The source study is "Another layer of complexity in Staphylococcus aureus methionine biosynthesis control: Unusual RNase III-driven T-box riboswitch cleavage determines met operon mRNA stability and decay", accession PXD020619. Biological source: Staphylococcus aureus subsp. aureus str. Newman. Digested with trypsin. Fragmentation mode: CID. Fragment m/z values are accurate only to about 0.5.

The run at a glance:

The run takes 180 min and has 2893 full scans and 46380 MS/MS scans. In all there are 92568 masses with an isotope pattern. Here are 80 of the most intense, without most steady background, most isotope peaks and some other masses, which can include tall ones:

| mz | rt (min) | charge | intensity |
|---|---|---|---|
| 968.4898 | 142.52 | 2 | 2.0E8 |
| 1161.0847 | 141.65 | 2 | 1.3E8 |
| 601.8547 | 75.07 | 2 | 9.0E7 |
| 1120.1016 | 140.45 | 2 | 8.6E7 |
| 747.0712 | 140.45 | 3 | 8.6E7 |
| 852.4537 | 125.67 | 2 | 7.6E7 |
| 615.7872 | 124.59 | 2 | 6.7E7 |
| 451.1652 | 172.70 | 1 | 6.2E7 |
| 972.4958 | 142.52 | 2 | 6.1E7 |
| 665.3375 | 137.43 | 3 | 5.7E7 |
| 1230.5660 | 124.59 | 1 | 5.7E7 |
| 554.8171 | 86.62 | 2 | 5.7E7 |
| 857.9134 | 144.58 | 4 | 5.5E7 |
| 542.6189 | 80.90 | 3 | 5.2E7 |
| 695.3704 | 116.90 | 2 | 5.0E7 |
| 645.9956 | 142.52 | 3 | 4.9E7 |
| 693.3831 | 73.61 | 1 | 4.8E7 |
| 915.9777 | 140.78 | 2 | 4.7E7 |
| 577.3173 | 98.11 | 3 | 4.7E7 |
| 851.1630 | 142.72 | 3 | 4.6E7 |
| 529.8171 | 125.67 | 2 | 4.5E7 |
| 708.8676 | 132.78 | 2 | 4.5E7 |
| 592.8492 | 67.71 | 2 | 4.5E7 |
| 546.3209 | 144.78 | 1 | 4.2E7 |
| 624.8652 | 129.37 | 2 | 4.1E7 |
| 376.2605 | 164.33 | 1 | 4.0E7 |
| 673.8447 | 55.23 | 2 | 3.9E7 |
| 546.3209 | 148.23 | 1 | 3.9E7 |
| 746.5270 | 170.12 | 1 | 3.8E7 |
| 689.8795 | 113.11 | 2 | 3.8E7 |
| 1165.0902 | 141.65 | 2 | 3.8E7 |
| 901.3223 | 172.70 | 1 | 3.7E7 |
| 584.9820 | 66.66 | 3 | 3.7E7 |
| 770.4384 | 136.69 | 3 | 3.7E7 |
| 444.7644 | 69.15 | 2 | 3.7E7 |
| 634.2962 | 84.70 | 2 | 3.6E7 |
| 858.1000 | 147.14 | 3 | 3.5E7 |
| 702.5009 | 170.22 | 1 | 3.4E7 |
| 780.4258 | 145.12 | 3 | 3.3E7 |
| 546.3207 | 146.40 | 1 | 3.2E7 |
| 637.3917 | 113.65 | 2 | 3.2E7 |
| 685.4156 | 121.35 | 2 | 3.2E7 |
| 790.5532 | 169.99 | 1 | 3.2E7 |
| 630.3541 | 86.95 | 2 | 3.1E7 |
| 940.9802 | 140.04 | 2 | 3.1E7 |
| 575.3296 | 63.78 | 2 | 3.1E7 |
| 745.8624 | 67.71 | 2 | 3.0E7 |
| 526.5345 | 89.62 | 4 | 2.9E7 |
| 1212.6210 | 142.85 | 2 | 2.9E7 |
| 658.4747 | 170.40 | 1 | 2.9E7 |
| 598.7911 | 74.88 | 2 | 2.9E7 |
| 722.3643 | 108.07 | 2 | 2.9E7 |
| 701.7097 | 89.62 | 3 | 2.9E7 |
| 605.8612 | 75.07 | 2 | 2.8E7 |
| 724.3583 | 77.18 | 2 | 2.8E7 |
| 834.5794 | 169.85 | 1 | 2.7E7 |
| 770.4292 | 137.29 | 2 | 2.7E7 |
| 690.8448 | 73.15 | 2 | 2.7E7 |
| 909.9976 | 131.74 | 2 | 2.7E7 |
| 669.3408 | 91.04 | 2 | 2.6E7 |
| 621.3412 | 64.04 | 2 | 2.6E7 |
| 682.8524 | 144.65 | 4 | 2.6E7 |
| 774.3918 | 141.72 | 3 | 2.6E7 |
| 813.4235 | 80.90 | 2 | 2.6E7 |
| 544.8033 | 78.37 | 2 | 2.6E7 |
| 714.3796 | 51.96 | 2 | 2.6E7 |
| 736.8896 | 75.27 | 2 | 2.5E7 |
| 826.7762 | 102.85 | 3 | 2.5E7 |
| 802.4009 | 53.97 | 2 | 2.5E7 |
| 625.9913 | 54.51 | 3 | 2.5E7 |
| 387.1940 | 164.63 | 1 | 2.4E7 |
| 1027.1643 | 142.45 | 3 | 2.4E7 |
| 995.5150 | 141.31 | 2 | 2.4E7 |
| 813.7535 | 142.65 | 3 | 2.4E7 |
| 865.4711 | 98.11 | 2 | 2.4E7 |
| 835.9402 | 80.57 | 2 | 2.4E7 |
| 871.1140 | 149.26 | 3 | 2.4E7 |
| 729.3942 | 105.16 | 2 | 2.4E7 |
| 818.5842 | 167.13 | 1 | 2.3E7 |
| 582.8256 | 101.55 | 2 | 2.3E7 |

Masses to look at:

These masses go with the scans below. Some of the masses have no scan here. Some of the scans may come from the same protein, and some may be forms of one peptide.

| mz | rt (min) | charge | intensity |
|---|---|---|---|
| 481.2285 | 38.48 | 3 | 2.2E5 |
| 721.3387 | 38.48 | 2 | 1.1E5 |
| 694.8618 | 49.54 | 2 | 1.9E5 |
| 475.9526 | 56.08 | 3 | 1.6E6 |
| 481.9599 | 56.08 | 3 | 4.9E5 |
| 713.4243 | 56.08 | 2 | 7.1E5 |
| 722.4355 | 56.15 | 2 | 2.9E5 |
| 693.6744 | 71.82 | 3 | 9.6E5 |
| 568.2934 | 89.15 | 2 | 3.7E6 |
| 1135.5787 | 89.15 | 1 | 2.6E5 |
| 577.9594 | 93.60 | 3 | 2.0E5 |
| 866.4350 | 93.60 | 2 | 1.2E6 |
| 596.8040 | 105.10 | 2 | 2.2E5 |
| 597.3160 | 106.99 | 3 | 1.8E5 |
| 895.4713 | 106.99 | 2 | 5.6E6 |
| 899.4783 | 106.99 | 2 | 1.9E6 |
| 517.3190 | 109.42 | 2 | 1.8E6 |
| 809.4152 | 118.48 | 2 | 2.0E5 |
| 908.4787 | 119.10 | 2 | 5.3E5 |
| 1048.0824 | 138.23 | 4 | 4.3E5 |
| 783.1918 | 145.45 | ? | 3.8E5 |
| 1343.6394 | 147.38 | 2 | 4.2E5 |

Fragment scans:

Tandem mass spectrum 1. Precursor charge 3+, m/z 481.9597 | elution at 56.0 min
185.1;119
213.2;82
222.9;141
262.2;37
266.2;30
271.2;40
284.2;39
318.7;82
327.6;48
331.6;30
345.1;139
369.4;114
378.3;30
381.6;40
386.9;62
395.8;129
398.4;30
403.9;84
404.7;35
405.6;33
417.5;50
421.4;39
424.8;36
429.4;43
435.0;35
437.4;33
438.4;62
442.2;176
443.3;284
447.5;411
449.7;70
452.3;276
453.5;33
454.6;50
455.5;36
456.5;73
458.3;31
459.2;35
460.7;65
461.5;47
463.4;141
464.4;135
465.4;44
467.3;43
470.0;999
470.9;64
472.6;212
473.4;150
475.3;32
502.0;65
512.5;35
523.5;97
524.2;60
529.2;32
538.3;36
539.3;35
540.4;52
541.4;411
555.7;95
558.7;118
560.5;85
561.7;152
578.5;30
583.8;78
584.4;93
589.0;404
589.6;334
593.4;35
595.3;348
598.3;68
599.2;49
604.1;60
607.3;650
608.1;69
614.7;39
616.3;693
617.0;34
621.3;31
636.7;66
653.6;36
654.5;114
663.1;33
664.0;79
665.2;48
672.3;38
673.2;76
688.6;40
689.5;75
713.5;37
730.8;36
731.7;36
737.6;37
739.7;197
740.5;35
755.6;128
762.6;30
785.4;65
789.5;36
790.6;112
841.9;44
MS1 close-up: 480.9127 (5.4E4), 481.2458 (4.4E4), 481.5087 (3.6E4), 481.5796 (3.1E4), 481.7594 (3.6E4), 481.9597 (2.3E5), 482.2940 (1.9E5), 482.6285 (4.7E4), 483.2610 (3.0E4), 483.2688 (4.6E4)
Fragment annotation:
  185.1 y1 +R(+10.01)
  369.4 y3 +AI
  541.4 y5 +AT
  654.5 y6 +I
  755.6 y7 +T
  616.3 y11 2+
  213.2 b2 +VI
  463.4 b4 +K(+8.01)N
  560.5 b5 +P
  689.5 b6 +E
  790.6 b7 +T
  395.8 b7 2+
  523.5 y5-H2O
  452.3 b8 2+ or y4-H2O
Leading candidate: VIK(+8.01)NPETIATAIR(+10.01) (almost certain, 99%)
Protein: Threonine synthase (thrC, A0A0H3KG89)

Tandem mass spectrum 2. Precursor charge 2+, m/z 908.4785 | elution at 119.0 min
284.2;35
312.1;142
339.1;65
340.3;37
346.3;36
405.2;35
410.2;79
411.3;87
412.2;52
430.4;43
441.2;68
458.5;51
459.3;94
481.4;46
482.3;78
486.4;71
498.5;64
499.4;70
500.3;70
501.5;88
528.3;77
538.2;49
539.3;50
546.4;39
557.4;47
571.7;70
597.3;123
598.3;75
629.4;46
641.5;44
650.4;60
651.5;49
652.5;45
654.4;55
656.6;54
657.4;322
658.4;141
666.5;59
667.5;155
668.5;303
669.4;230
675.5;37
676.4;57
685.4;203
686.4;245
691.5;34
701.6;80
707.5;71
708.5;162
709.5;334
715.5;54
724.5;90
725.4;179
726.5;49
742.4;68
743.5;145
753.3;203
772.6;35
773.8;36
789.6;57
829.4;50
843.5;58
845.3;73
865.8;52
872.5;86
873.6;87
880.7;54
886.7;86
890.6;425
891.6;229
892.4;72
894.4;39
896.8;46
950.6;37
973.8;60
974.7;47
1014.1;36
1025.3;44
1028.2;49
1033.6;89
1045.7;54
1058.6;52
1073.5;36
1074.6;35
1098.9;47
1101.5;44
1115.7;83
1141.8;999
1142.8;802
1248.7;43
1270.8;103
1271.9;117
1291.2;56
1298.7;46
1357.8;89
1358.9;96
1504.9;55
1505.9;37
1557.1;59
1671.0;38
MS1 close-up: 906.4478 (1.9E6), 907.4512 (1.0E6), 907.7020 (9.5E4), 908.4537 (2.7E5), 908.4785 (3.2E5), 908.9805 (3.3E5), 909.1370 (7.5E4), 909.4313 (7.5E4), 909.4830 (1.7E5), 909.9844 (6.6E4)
Fragment annotation:
  430.4 y4
  501.5 y5 +A
  701.6 y7 +SI
  772.6 y8 +A
  886.7 y9 +N
  973.8 y10 +S
  1141.8 y12 +PA
  1270.8 y13 +E
  1357.8 y14 +S
  1504.9 y15 +F
  753.3 y15 2+
  312.1 b3 +(+26.02)-EGV
  459.3 b4 +F
  546.4 b5 +S
  675.5 b6 +E
  843.5 b8 +PA
  1115.7 b11 +SNA
  441.2 b4-H2O
  528.3 b5-H2O
  657.4 b6-H2O
  1298.7 b13-NH3
  284.2 a3
  658.4 b6-H2O M+1
  974.7 y10 M+1
  1142.8 y12 M+1
  1505.9 y15 M+1
Leading candidate: (+26.02)-EGVFSEPASNASIAGLIK (highly likely, 85%)
Protein: Threonine synthase (thrC, A0A0H3KG89)

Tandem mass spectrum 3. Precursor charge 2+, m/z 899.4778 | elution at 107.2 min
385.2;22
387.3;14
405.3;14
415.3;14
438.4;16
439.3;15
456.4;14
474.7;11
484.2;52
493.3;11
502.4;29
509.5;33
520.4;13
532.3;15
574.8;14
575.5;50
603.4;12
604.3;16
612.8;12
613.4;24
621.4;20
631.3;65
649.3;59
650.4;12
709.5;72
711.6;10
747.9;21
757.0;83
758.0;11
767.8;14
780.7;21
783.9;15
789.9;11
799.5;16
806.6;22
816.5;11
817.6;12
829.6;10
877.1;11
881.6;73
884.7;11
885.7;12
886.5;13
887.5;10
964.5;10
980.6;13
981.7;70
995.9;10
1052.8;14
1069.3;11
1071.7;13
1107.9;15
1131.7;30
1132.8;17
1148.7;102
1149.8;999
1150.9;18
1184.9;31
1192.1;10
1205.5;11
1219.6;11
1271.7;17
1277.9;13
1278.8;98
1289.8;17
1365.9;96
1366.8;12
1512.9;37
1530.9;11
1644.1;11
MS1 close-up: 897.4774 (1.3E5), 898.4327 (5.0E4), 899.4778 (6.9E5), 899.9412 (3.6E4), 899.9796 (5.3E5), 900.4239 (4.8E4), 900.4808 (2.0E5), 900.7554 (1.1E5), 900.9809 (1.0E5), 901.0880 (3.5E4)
Fragment annotation:
  509.5 y5
  709.5 y7 +SI
  780.7 y8 +A
  981.7 y10 +SN
  1149.8 y12 +PA
  575.5 y12 2+
  1278.8 y13 +E
  1365.9 y14 +S
  1512.9 y15 +F
  757.0 y15 2+
  806.6 y16 2+ +V
  649.3 b6
  1131.7 y12-H2O
  747.9 y15-H2O 2+
  502.4 b5-H2O
  631.3 b6-H2O
  1148.7 a12
  650.4 b6 M+1
  1150.9 y12 M+1
  1366.8 y14 M+1
Leading candidate: EGVFSEPASNASIAGLIK(+8.01) (almost certain, 99%)
Protein: Threonine synthase (thrC, A0A0H3KG89)

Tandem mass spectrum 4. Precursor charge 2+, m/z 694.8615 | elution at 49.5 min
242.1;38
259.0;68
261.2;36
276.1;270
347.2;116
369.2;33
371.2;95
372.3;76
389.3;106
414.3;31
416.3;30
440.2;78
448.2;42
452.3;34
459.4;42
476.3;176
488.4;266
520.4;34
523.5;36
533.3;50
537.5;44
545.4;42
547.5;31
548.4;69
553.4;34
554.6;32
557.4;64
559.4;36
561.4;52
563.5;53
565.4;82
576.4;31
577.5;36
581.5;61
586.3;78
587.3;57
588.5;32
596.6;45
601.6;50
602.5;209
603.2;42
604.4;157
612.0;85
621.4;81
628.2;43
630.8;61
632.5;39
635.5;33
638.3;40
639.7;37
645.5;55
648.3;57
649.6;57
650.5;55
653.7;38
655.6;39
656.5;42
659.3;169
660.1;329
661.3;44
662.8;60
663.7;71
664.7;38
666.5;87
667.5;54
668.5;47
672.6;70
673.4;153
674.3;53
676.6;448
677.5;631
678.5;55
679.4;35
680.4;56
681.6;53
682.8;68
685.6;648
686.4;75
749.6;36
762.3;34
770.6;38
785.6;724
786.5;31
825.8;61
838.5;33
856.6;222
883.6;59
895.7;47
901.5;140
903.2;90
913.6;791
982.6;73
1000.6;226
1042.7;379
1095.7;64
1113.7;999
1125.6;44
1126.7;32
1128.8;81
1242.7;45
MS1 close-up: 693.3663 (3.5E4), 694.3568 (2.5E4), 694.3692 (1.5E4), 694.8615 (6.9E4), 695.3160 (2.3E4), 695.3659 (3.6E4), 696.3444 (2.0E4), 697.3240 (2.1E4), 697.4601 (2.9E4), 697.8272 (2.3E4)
Fragment annotation:
  261.2 y2 +NK
  389.3 y3 +Q
  488.4 y4 +V
  601.6 y5 +I
  785.6 y7 +SP
  856.6 y8 +A
  913.6 y9 +G
  1042.7 y10 +E
  1113.7 y11 +A
  621.4 y12 2+ +Q
  276.1 b2 +FQ
  347.2 b3 +A
  476.3 b4 +E
  533.3 b5 +G
  604.4 b6 +A
  901.5 b9 +SPI
  1000.6 b10 +V
  1128.8 b11 +Q
  1242.7 b12 +N
  371.2 y3-H2O
  838.5 y8-H2O
  895.7 y9-H2O
  1095.7 y11-H2O
  586.3 b6-H2O
  673.4 b7-H2O
  982.6 b10-H2O
  576.4 a6
  685.6 p-H2O 2+
  786.5 y7 M+1
Leading candidate: FQAEGASPIVQNK (almost certain, 99%)
Protein: Threonine synthase (thrC, A0A0H3KG89)

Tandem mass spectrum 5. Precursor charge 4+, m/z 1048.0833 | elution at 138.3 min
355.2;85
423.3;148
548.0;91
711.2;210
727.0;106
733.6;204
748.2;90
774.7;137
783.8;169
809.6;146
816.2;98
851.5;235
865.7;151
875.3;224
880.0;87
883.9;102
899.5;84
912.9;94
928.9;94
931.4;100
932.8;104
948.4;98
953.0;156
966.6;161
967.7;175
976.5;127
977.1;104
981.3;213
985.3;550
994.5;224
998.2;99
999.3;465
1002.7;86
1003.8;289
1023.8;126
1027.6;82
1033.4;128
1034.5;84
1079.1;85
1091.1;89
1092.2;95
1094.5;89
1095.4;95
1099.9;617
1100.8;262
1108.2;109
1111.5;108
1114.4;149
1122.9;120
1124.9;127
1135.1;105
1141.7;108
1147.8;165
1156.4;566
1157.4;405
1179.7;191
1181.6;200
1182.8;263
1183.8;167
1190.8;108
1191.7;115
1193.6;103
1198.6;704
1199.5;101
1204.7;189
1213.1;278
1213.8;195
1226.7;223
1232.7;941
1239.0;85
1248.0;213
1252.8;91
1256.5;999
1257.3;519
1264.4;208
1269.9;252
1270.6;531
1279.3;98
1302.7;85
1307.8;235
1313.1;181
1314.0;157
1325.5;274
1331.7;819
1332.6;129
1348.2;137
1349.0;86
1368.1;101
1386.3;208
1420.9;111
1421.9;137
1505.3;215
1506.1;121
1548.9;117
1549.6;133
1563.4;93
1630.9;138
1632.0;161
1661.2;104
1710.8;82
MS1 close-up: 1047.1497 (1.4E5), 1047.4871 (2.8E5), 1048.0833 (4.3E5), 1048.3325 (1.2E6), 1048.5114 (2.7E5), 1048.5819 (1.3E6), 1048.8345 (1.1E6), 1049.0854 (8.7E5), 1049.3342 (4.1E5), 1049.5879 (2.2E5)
Fragment annotation:
  423.3 y3 +YIK
  851.5 y7
  966.6 y8 +D
  1094.5 y9 +K
  548.0 y9 2+
  1420.9 y12 +PND
  1630.9 y14 +PL
  985.3 y17 2+ +PIK
  1099.9 y19 2+ +DN
  1156.4 y20 2+ +L
  1313.1 y23 2+ +ISL
  1348.2 y24 2+ +A
  1198.6 y33 3+
  1181.6 b12
  748.2 b15 2+ +PDT
  1256.5 y22 2+ or b36 3+
  1632.0 y14 M+1
Leading candidate: VVAILTGNGLKDPDTAISLLDNPIKPLPNDKDSIIDYIK (almost certain, 99%)
Protein: Threonine synthase (thrC, A0A0H3KG89)

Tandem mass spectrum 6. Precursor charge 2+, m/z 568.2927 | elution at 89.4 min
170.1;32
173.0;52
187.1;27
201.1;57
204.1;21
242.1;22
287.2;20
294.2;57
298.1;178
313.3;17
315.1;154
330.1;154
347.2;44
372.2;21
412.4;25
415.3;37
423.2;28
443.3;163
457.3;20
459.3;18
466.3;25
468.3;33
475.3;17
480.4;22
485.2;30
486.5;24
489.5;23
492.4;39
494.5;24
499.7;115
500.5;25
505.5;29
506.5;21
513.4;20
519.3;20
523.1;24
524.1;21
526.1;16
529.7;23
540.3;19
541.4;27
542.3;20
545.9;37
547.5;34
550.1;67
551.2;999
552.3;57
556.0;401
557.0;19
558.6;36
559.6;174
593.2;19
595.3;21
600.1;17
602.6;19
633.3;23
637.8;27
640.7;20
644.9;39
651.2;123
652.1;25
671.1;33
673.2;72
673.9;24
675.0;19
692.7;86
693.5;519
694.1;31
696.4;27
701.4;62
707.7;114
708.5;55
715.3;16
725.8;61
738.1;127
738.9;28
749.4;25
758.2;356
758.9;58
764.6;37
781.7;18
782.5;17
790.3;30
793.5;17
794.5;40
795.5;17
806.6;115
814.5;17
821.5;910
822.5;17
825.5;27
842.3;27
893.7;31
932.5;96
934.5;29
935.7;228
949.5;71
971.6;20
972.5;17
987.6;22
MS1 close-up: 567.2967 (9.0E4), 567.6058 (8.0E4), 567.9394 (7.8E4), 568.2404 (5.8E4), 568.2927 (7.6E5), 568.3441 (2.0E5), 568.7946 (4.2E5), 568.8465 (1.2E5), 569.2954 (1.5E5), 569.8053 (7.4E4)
Fragment annotation:
  294.2 y2 +FK
  423.2 y3 +E
  651.2 y5 +VE
  821.5 y7 +GL
  949.5 y8 +Q
  315.1 b2 +WQ
  372.2 b3 +G
  485.2 b4 +L
  842.3 b7 +VEE
  633.3 y5-H2O
  932.5 y8-NH3
  298.1 b2-NH3
  468.3 b4-NH3
  696.4 b6-NH3
  287.2 a2
  457.3 a4
  559.6 p-H2O 2+
  652.1 y5 M+1
  822.5 y7 M+1
Leading candidate: WQGLVEEFK (almost certain, 99%)
Protein: Threonine synthase (thrC, A0A0H3KG89)

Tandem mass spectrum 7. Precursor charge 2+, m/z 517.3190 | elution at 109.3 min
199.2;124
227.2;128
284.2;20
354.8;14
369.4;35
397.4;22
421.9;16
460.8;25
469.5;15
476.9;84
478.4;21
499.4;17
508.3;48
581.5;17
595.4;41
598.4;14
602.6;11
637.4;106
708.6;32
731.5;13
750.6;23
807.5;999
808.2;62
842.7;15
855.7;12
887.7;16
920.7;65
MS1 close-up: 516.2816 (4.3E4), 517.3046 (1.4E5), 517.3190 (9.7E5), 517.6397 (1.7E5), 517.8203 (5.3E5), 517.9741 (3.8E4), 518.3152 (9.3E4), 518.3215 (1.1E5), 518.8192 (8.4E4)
Fragment annotation:
  637.4 y5
  750.6 y6 +I
  807.5 y7 +G
  920.7 y8 +L
  460.8 y8 2+
  227.2 b2 +IL
  284.2 b3 +G
  397.4 b4 +I
  199.2 a2
  369.4 a4
  508.3 p-H2O 2+
Leading candidate: ILGIDLYVK (almost certain, 99%)
Protein: Threonine synthase (thrC, A0A0H3KG89)

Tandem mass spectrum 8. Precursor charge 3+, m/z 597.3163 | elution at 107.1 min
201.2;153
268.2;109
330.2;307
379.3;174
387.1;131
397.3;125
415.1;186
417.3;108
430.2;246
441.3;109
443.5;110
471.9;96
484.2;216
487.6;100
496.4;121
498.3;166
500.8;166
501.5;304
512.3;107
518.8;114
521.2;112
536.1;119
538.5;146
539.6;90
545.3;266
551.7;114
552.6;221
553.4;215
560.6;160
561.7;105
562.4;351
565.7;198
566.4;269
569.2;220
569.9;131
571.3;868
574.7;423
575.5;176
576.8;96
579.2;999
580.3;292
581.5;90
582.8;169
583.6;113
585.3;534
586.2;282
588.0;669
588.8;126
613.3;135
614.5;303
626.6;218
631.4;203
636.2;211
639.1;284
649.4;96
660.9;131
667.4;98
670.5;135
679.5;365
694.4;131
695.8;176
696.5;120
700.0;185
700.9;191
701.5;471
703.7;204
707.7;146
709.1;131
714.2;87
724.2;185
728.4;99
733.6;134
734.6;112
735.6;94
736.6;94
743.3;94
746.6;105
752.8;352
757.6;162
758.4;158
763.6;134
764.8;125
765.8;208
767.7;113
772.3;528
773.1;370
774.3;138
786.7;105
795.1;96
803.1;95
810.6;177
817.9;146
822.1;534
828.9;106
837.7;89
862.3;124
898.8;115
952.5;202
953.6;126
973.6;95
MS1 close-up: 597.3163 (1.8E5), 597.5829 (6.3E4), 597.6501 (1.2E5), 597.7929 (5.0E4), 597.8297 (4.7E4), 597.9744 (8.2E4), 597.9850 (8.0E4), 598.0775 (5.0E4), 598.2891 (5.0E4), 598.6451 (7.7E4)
Against scan 3, this peptide measures about 8.01 Da lighter. Recurring here: scan 3's b6. Moved by the same mass, divided by the ion's charge: scan 3's y5 to 501.5, y7 to 701.5, y8 to 772.3, y10 to 973.6, y12 2+ to 571.3.
Fragment annotation:
  430.2 y4
  501.5 y5 +A
  614.5 y6 +I
  701.5 y7 +S
  772.3 y8 +A
  973.6 y10 +SN
  487.6 y10 2+
  571.3 y12 2+ +PA
  679.5 y14 2+ +SE
  752.8 y15 2+ +F
  649.4 b6
  545.3 b11 2+
  268.2 b3-H2O
Leading candidate: EGVFSEPASNASIAGLIK (almost certain, 99%)
Protein: Threonine synthase (thrC, A0A0H3KG89)

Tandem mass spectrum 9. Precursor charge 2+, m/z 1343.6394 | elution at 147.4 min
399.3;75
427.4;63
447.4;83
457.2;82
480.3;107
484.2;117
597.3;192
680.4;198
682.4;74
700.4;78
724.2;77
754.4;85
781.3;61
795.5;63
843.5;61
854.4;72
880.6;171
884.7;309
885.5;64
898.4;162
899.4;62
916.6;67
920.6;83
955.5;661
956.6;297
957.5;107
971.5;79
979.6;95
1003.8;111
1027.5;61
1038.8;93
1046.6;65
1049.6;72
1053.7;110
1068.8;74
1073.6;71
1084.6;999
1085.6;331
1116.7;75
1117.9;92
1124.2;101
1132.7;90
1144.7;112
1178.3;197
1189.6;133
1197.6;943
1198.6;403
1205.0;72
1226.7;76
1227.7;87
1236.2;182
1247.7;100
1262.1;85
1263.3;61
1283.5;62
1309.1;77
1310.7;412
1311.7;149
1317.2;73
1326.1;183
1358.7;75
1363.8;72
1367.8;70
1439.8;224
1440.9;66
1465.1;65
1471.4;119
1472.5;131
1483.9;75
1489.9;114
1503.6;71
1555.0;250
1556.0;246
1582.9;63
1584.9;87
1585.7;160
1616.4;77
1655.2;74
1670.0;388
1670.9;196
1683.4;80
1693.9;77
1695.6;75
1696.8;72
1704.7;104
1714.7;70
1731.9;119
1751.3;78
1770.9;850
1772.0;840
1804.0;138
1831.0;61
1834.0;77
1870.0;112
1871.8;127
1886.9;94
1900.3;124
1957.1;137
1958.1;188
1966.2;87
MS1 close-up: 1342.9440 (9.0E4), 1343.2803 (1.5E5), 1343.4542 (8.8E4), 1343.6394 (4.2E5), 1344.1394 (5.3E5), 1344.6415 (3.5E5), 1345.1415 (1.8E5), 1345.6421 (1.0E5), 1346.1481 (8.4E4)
Fragment annotation:
  480.3 y4
  884.7 y7 +YQL
  955.5 y8 +A
  1084.6 y9 +E
  1197.6 y10 +L
  1310.7 y11 +I
  1439.8 y12 +E
  1670.0 y14 +DD
  1770.9 y15 +T
  1870.0 y16 +V
  1957.1 y17 +S
  1178.3 y21 2+
  916.6 b9
  1731.9 b16
  1027.5 y18-H2O 2+
  1226.7 y22-H2O 2+
  484.2 b5-H2O
  597.3 b6-H2O
  898.4 b9-H2O
  1358.7 b13-H2O
  1585.7 b15-NH3
  1714.7 b16-NH3
  885.5 y7 M+1
  956.6 y8 M+1
  1085.6 y9 M+1
  1198.6 y10 M+1
  1311.7 y11 M+1
  1440.9 y12 M+1
  1670.9 y14 M+1
  1772.0 y15 M+1
  1958.1 y17 M+1
Leading candidate: ESN(+0.98)GLIDSVTDDEILEAYQLMTTK (highly likely, 90%)
Protein: Threonine synthase (thrC, A0A0H3KG89)

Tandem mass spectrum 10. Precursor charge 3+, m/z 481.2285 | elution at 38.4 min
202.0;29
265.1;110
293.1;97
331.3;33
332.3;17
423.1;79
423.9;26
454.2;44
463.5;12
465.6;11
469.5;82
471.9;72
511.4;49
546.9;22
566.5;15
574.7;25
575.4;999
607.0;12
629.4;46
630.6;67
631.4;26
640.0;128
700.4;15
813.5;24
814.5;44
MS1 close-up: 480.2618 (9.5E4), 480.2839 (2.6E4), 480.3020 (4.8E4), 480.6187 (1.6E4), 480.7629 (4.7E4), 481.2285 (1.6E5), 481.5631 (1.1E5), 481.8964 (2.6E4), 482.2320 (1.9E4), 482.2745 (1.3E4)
Fragment annotation:
  454.2 y8 2+
  511.4 y9 2+ +N
  546.9 y10 2+ +A
  575.4 y11 2+ +G
  640.0 y12 2+ +E
  293.1 b2 +YE
  265.1 a2
Leading candidate: YEGANPTGSFKDR (highly likely, 90%)
Protein: Threonine synthase (thrC, A0A0H3KG89)

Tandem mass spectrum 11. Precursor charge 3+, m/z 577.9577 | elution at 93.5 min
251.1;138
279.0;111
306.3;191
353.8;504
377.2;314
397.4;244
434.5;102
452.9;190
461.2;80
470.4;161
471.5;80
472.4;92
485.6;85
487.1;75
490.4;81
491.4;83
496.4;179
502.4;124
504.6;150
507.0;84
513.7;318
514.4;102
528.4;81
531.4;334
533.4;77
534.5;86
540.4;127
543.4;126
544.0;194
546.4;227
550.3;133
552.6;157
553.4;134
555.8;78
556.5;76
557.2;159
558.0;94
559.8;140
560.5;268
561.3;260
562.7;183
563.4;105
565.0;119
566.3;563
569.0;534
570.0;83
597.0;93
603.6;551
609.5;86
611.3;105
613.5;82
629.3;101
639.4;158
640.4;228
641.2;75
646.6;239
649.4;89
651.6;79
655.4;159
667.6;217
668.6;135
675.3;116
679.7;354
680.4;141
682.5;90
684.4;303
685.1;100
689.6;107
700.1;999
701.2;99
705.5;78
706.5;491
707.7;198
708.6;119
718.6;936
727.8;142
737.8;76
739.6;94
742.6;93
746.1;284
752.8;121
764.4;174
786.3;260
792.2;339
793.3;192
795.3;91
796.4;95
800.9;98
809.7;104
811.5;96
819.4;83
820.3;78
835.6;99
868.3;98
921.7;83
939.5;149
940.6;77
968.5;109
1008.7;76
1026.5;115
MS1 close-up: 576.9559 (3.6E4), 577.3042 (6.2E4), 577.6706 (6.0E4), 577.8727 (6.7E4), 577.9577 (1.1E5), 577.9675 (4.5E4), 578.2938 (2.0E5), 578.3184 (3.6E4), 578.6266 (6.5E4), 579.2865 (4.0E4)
Fragment annotation:
  397.4 y3 +QNK(+8.01)
  496.4 y4 +V
  609.5 y5 +I
  706.5 y6 +P
  353.8 y6 2+
  921.7 y9 +GAS
  727.8 y14 2+
  800.9 y15 2+ +F
  611.3 b5
  682.5 b6 +A
  811.5 b7 +E
  939.5 b9 +GA
  470.4 b9 2+
  1026.5 b10 +S
  513.7 b10 2+
  707.7 y6 M+1
  940.6 b9 M+1
Leading candidate: MFGFQAEGASPIVQNK(+8.01) (almost certain, 99%)
Protein: Threonine synthase (thrC, A0A0H3KG89)

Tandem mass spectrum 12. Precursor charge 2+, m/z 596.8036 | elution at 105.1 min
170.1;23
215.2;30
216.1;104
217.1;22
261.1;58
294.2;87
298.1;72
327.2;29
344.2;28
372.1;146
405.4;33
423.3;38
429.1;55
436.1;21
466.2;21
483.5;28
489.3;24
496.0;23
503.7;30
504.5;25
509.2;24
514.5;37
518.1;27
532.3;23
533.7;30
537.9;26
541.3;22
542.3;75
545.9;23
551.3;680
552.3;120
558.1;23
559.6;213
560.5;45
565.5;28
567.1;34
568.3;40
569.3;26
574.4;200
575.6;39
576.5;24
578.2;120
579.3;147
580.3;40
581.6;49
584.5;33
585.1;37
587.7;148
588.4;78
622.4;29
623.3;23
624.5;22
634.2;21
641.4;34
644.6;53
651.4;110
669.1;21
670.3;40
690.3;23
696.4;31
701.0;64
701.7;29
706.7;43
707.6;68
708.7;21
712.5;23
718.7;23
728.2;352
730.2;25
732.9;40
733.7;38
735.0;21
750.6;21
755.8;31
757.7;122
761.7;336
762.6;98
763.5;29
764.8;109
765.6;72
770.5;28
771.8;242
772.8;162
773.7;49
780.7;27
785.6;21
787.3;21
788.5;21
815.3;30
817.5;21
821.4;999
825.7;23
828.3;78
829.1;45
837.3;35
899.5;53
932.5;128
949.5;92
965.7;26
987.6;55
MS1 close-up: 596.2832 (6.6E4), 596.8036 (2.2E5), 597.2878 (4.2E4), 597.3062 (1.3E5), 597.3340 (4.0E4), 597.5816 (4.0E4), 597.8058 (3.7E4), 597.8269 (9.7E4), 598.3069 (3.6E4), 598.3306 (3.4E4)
Compared with scan 6, this peptide measures about 57.02 Da heavier. Shared peaks include scan 6's y2, y3, y5, y7 and y8. Moved by the same mass: that scan's b2 to 372.1, b4 to 542.3, b7 to 899.5.
Fragment annotation:
  294.2 y2 +FK
  423.3 y3 +E
  552.3 y4 +E
  651.4 y5 +V
  821.4 y7 +GL
  949.5 y8 +Q
  372.1 b2 +(+57.02)-WQ
  542.3 b4 +GL
  641.4 b5 +V
  770.5 b6 +E
  899.5 b7 +E
  932.5 y8-NH3
  216.1 a1
  344.2 a2
  587.7 p-H2O 2+
Leading candidate: (+57.02)-WQGLVEEFK (more likely than not, 75%)
Protein: Threonine synthase (thrC, A0A0H3KG89), if the peptide is right

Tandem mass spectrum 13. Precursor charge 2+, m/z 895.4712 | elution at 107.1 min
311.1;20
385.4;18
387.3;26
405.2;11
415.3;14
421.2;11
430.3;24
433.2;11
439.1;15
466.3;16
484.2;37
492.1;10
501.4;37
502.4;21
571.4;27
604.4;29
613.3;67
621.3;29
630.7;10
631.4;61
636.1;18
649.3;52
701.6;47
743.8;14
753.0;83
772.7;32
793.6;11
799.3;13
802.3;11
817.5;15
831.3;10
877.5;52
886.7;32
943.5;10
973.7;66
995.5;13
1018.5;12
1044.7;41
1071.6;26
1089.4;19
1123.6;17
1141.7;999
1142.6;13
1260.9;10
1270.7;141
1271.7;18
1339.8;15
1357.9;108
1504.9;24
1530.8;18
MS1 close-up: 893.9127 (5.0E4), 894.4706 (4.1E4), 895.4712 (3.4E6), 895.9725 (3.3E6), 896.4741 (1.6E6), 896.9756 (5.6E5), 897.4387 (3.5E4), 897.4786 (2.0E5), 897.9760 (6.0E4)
Same neutral mass as scan 8, at another charge and at about the same time. Shared peaks include that scan's b6, y4, y5, y7, y8, y10, y12 2+ and y15 2+.
Fragment annotation:
  430.3 y4
  501.4 y5 +A
  701.6 y7 +SI
  772.7 y8 +A
  973.7 y10 +SN
  1044.7 y11 +A
  1141.7 y12 +P
  571.4 y12 2+
  1270.7 y13 +E
  1357.9 y14 +S
  1504.9 y15 +F
  753.0 y15 2+
  649.3 b6
  631.4 b6-H2O
  1071.6 b11-H2O
  621.3 a6
  1142.6 y12 M+1
Leading candidate: EGVFSEPASNASIAGLIK (almost certain, 99%)
Protein: Threonine synthase (thrC, A0A0H3KG89)

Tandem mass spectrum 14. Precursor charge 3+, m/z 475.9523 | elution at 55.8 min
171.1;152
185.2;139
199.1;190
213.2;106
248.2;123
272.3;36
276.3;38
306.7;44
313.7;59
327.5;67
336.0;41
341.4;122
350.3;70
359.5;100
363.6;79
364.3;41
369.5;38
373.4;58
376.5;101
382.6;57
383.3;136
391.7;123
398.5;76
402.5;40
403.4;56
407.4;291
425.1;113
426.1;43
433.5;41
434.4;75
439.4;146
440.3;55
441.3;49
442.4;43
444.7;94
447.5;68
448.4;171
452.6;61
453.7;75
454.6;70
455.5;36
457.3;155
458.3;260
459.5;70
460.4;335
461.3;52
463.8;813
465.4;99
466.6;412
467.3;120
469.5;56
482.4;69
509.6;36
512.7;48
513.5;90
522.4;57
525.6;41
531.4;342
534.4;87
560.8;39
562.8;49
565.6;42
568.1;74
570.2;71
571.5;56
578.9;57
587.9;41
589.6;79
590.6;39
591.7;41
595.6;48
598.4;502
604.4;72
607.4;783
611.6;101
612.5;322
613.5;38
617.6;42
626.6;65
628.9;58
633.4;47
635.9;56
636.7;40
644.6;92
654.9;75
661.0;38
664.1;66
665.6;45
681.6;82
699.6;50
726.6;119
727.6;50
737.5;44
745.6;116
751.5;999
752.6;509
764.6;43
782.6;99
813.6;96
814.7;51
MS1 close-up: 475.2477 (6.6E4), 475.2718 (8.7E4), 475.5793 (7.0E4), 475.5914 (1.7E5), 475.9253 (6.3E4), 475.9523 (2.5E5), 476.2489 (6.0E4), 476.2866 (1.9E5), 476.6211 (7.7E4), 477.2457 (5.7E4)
Fragment annotation:
  359.5 y3 +AIR
  460.4 y4 +T
  531.4 y5 +A
  644.6 y6 +I
  745.6 y7 +T
  607.4 y11 2+
  213.2 b2 +VI
  681.6 b6
  782.6 b7 +T
  391.7 b7 2+
  448.4 b8 2+ +I
  513.5 y5-H2O
  439.4 b8-H2O 2+
  185.2 a2
  341.4 b3 or b6 2+
  461.3 y4 M+1
Leading candidate: VIKNPETIATAIR (almost certain, 99%)
Protein: Threonine synthase (thrC, A0A0H3KG89)

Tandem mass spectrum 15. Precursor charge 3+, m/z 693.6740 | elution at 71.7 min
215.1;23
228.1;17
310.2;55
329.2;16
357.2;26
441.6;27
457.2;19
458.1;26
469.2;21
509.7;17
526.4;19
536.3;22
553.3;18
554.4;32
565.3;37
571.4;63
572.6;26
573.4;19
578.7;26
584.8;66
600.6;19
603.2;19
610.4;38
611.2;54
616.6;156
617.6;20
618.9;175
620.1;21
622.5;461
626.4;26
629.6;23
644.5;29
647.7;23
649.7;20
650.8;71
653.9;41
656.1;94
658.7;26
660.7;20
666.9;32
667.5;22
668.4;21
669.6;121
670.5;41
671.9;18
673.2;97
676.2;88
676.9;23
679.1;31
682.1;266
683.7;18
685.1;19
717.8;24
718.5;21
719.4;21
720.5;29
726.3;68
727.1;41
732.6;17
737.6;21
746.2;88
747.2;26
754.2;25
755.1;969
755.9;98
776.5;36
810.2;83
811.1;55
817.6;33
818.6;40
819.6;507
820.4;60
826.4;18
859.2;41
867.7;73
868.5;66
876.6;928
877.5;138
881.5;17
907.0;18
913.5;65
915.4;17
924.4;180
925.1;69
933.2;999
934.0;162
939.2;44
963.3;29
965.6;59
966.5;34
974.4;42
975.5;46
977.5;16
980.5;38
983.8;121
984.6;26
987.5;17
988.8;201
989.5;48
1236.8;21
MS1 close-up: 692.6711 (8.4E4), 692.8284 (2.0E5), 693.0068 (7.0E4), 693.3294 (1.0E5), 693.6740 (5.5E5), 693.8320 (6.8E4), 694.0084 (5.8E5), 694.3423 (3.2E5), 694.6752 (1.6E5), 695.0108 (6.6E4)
Fragment annotation:
  913.5 y7
  618.9 y10 2+ +PLI
  669.6 y11 2+ +T
  755.1 y13 2+ +GN
  819.6 y14 2+ +E
  876.6 y15 2+ +N
  933.2 y16 2+ +L
  622.5 y16 3+
  983.8 y17 2+ +T
  656.1 y17 3+
  215.1 b2 +LT
  571.4 b5 +LNE
  469.2 y4-H2O
  310.2 b3-H2O
  616.6 y16-H2O 3+ or y5
  746.2 y13-H2O 2+ or y13-NH3 2+
  924.4 y16-H2O 2+ or y16-NH3 2+
  572.6 b5 M+1
Leading candidate: LTLNEGNTPLIHC(+57.02)ENMSK(+8.01) (almost certain, 99%)
Protein: Threonine synthase (thrC, A0A0H3KG89)

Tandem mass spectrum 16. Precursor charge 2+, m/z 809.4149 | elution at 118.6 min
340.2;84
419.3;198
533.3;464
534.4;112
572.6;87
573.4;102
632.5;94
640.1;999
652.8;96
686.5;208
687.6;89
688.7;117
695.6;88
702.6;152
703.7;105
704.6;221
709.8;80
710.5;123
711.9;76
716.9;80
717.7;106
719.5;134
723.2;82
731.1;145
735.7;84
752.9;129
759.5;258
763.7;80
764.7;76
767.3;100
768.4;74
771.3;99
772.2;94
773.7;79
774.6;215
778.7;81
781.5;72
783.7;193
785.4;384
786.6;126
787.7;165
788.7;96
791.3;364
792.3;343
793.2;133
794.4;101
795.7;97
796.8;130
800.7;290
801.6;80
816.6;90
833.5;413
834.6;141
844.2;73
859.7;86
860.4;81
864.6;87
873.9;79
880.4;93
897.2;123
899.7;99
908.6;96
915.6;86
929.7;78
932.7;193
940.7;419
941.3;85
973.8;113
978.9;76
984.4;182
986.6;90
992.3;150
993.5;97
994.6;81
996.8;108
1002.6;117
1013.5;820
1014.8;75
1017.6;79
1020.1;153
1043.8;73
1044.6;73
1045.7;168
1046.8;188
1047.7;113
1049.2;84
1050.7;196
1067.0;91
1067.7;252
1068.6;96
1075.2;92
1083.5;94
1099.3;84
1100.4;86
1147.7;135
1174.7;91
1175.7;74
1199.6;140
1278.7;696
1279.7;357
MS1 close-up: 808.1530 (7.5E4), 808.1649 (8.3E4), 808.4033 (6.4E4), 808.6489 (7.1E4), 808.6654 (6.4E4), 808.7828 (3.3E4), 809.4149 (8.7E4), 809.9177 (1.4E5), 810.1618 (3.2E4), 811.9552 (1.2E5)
Fragment annotation:
  419.3 y3 +PFR
  533.3 y4 +N
  632.5 y5 +V
  719.5 y6 +S
  833.5 y7 +N
  932.7 y8 +V
  1045.7 y9 +L
  1174.7 y10 +E
  573.4 b5
  686.5 b6 +L
  785.4 b7 +V
  899.7 b8 +N
  986.6 b9 +S
  1199.6 b11 +VN
  1067.7 b10-H2O
  1278.7 b12-H2O
  800.7 p-H2O 2+
  534.4 y4 M+1
  687.6 b6 M+1
  786.6 b7 M+1
  834.6 y7 M+1
  1175.7 y10 M+1
  1279.7 b12-H2O M+1
Leading candidate: (+57.02)-SGEIELVNSVNPFR (more likely than not, 65%)
Protein: Threonine synthase (thrC, A0A0H3KG89), if the peptide is right

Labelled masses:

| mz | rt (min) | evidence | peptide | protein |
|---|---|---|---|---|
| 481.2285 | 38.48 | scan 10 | YEGANPTGSFKDR | thrC |
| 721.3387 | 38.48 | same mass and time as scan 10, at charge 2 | YEGANPTGSFKDR | thrC |
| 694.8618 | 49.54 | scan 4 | FQAEGASPIVQNK | thrC |
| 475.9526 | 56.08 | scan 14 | VIKNPETIATAIR | thrC |
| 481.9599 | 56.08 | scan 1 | VIK(+8.01)NPETIATAIR(+10.01) | thrC |
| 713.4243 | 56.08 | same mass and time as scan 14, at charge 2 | VIKNPETIATAIR | thrC |
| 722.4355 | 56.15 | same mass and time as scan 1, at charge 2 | VIK(+8.01)NPETIATAIR(+10.01) | thrC |
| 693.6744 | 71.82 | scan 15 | LTLNEGNTPLIHC(+57.02)ENMSK(+8.01) | thrC |
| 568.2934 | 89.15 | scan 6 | WQGLVEEFK | thrC |
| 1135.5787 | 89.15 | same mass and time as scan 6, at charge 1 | WQGLVEEFK | thrC |
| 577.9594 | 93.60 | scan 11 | MFGFQAEGASPIVQNK(+8.01) | thrC |
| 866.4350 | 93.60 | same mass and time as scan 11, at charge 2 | MFGFQAEGASPIVQNK(+8.01) | thrC |
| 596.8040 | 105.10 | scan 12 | (+57.02)-WQGLVEEFK (uncertain) | thrC, if the peptide is right |
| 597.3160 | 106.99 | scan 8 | EGVFSEPASNASIAGLIK | thrC |
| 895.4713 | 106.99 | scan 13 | EGVFSEPASNASIAGLIK | thrC |
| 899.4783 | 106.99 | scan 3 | EGVFSEPASNASIAGLIK(+8.01) | thrC |
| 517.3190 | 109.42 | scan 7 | ILGIDLYVK | thrC |
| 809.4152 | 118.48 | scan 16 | (+57.02)-SGEIELVNSVNPFR (uncertain) | thrC, if the peptide is right |
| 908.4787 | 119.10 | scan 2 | (+26.02)-EGVFSEPASNASIAGLIK | thrC |
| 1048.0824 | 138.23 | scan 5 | VVAILTGNGLKDPDTAISLLDNPIKPLPNDKDSIIDYIK | thrC |
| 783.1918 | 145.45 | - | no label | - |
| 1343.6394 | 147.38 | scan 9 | ESN(+0.98)GLIDSVTDDEILEAYQLMTTK | thrC |

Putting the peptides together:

- Scans 1, 2, 3, 4, 5, 6, 7, 8, 9, 10, 11, 13, 14 and 15: 10 peptides of Threonine synthase (thrC, A0A0H3KG89). These scans cover residues 4-12, 24-63, 214-242, 258-299 and 312-350 of its 353 residues. Scans 12 and 16 may belong here too.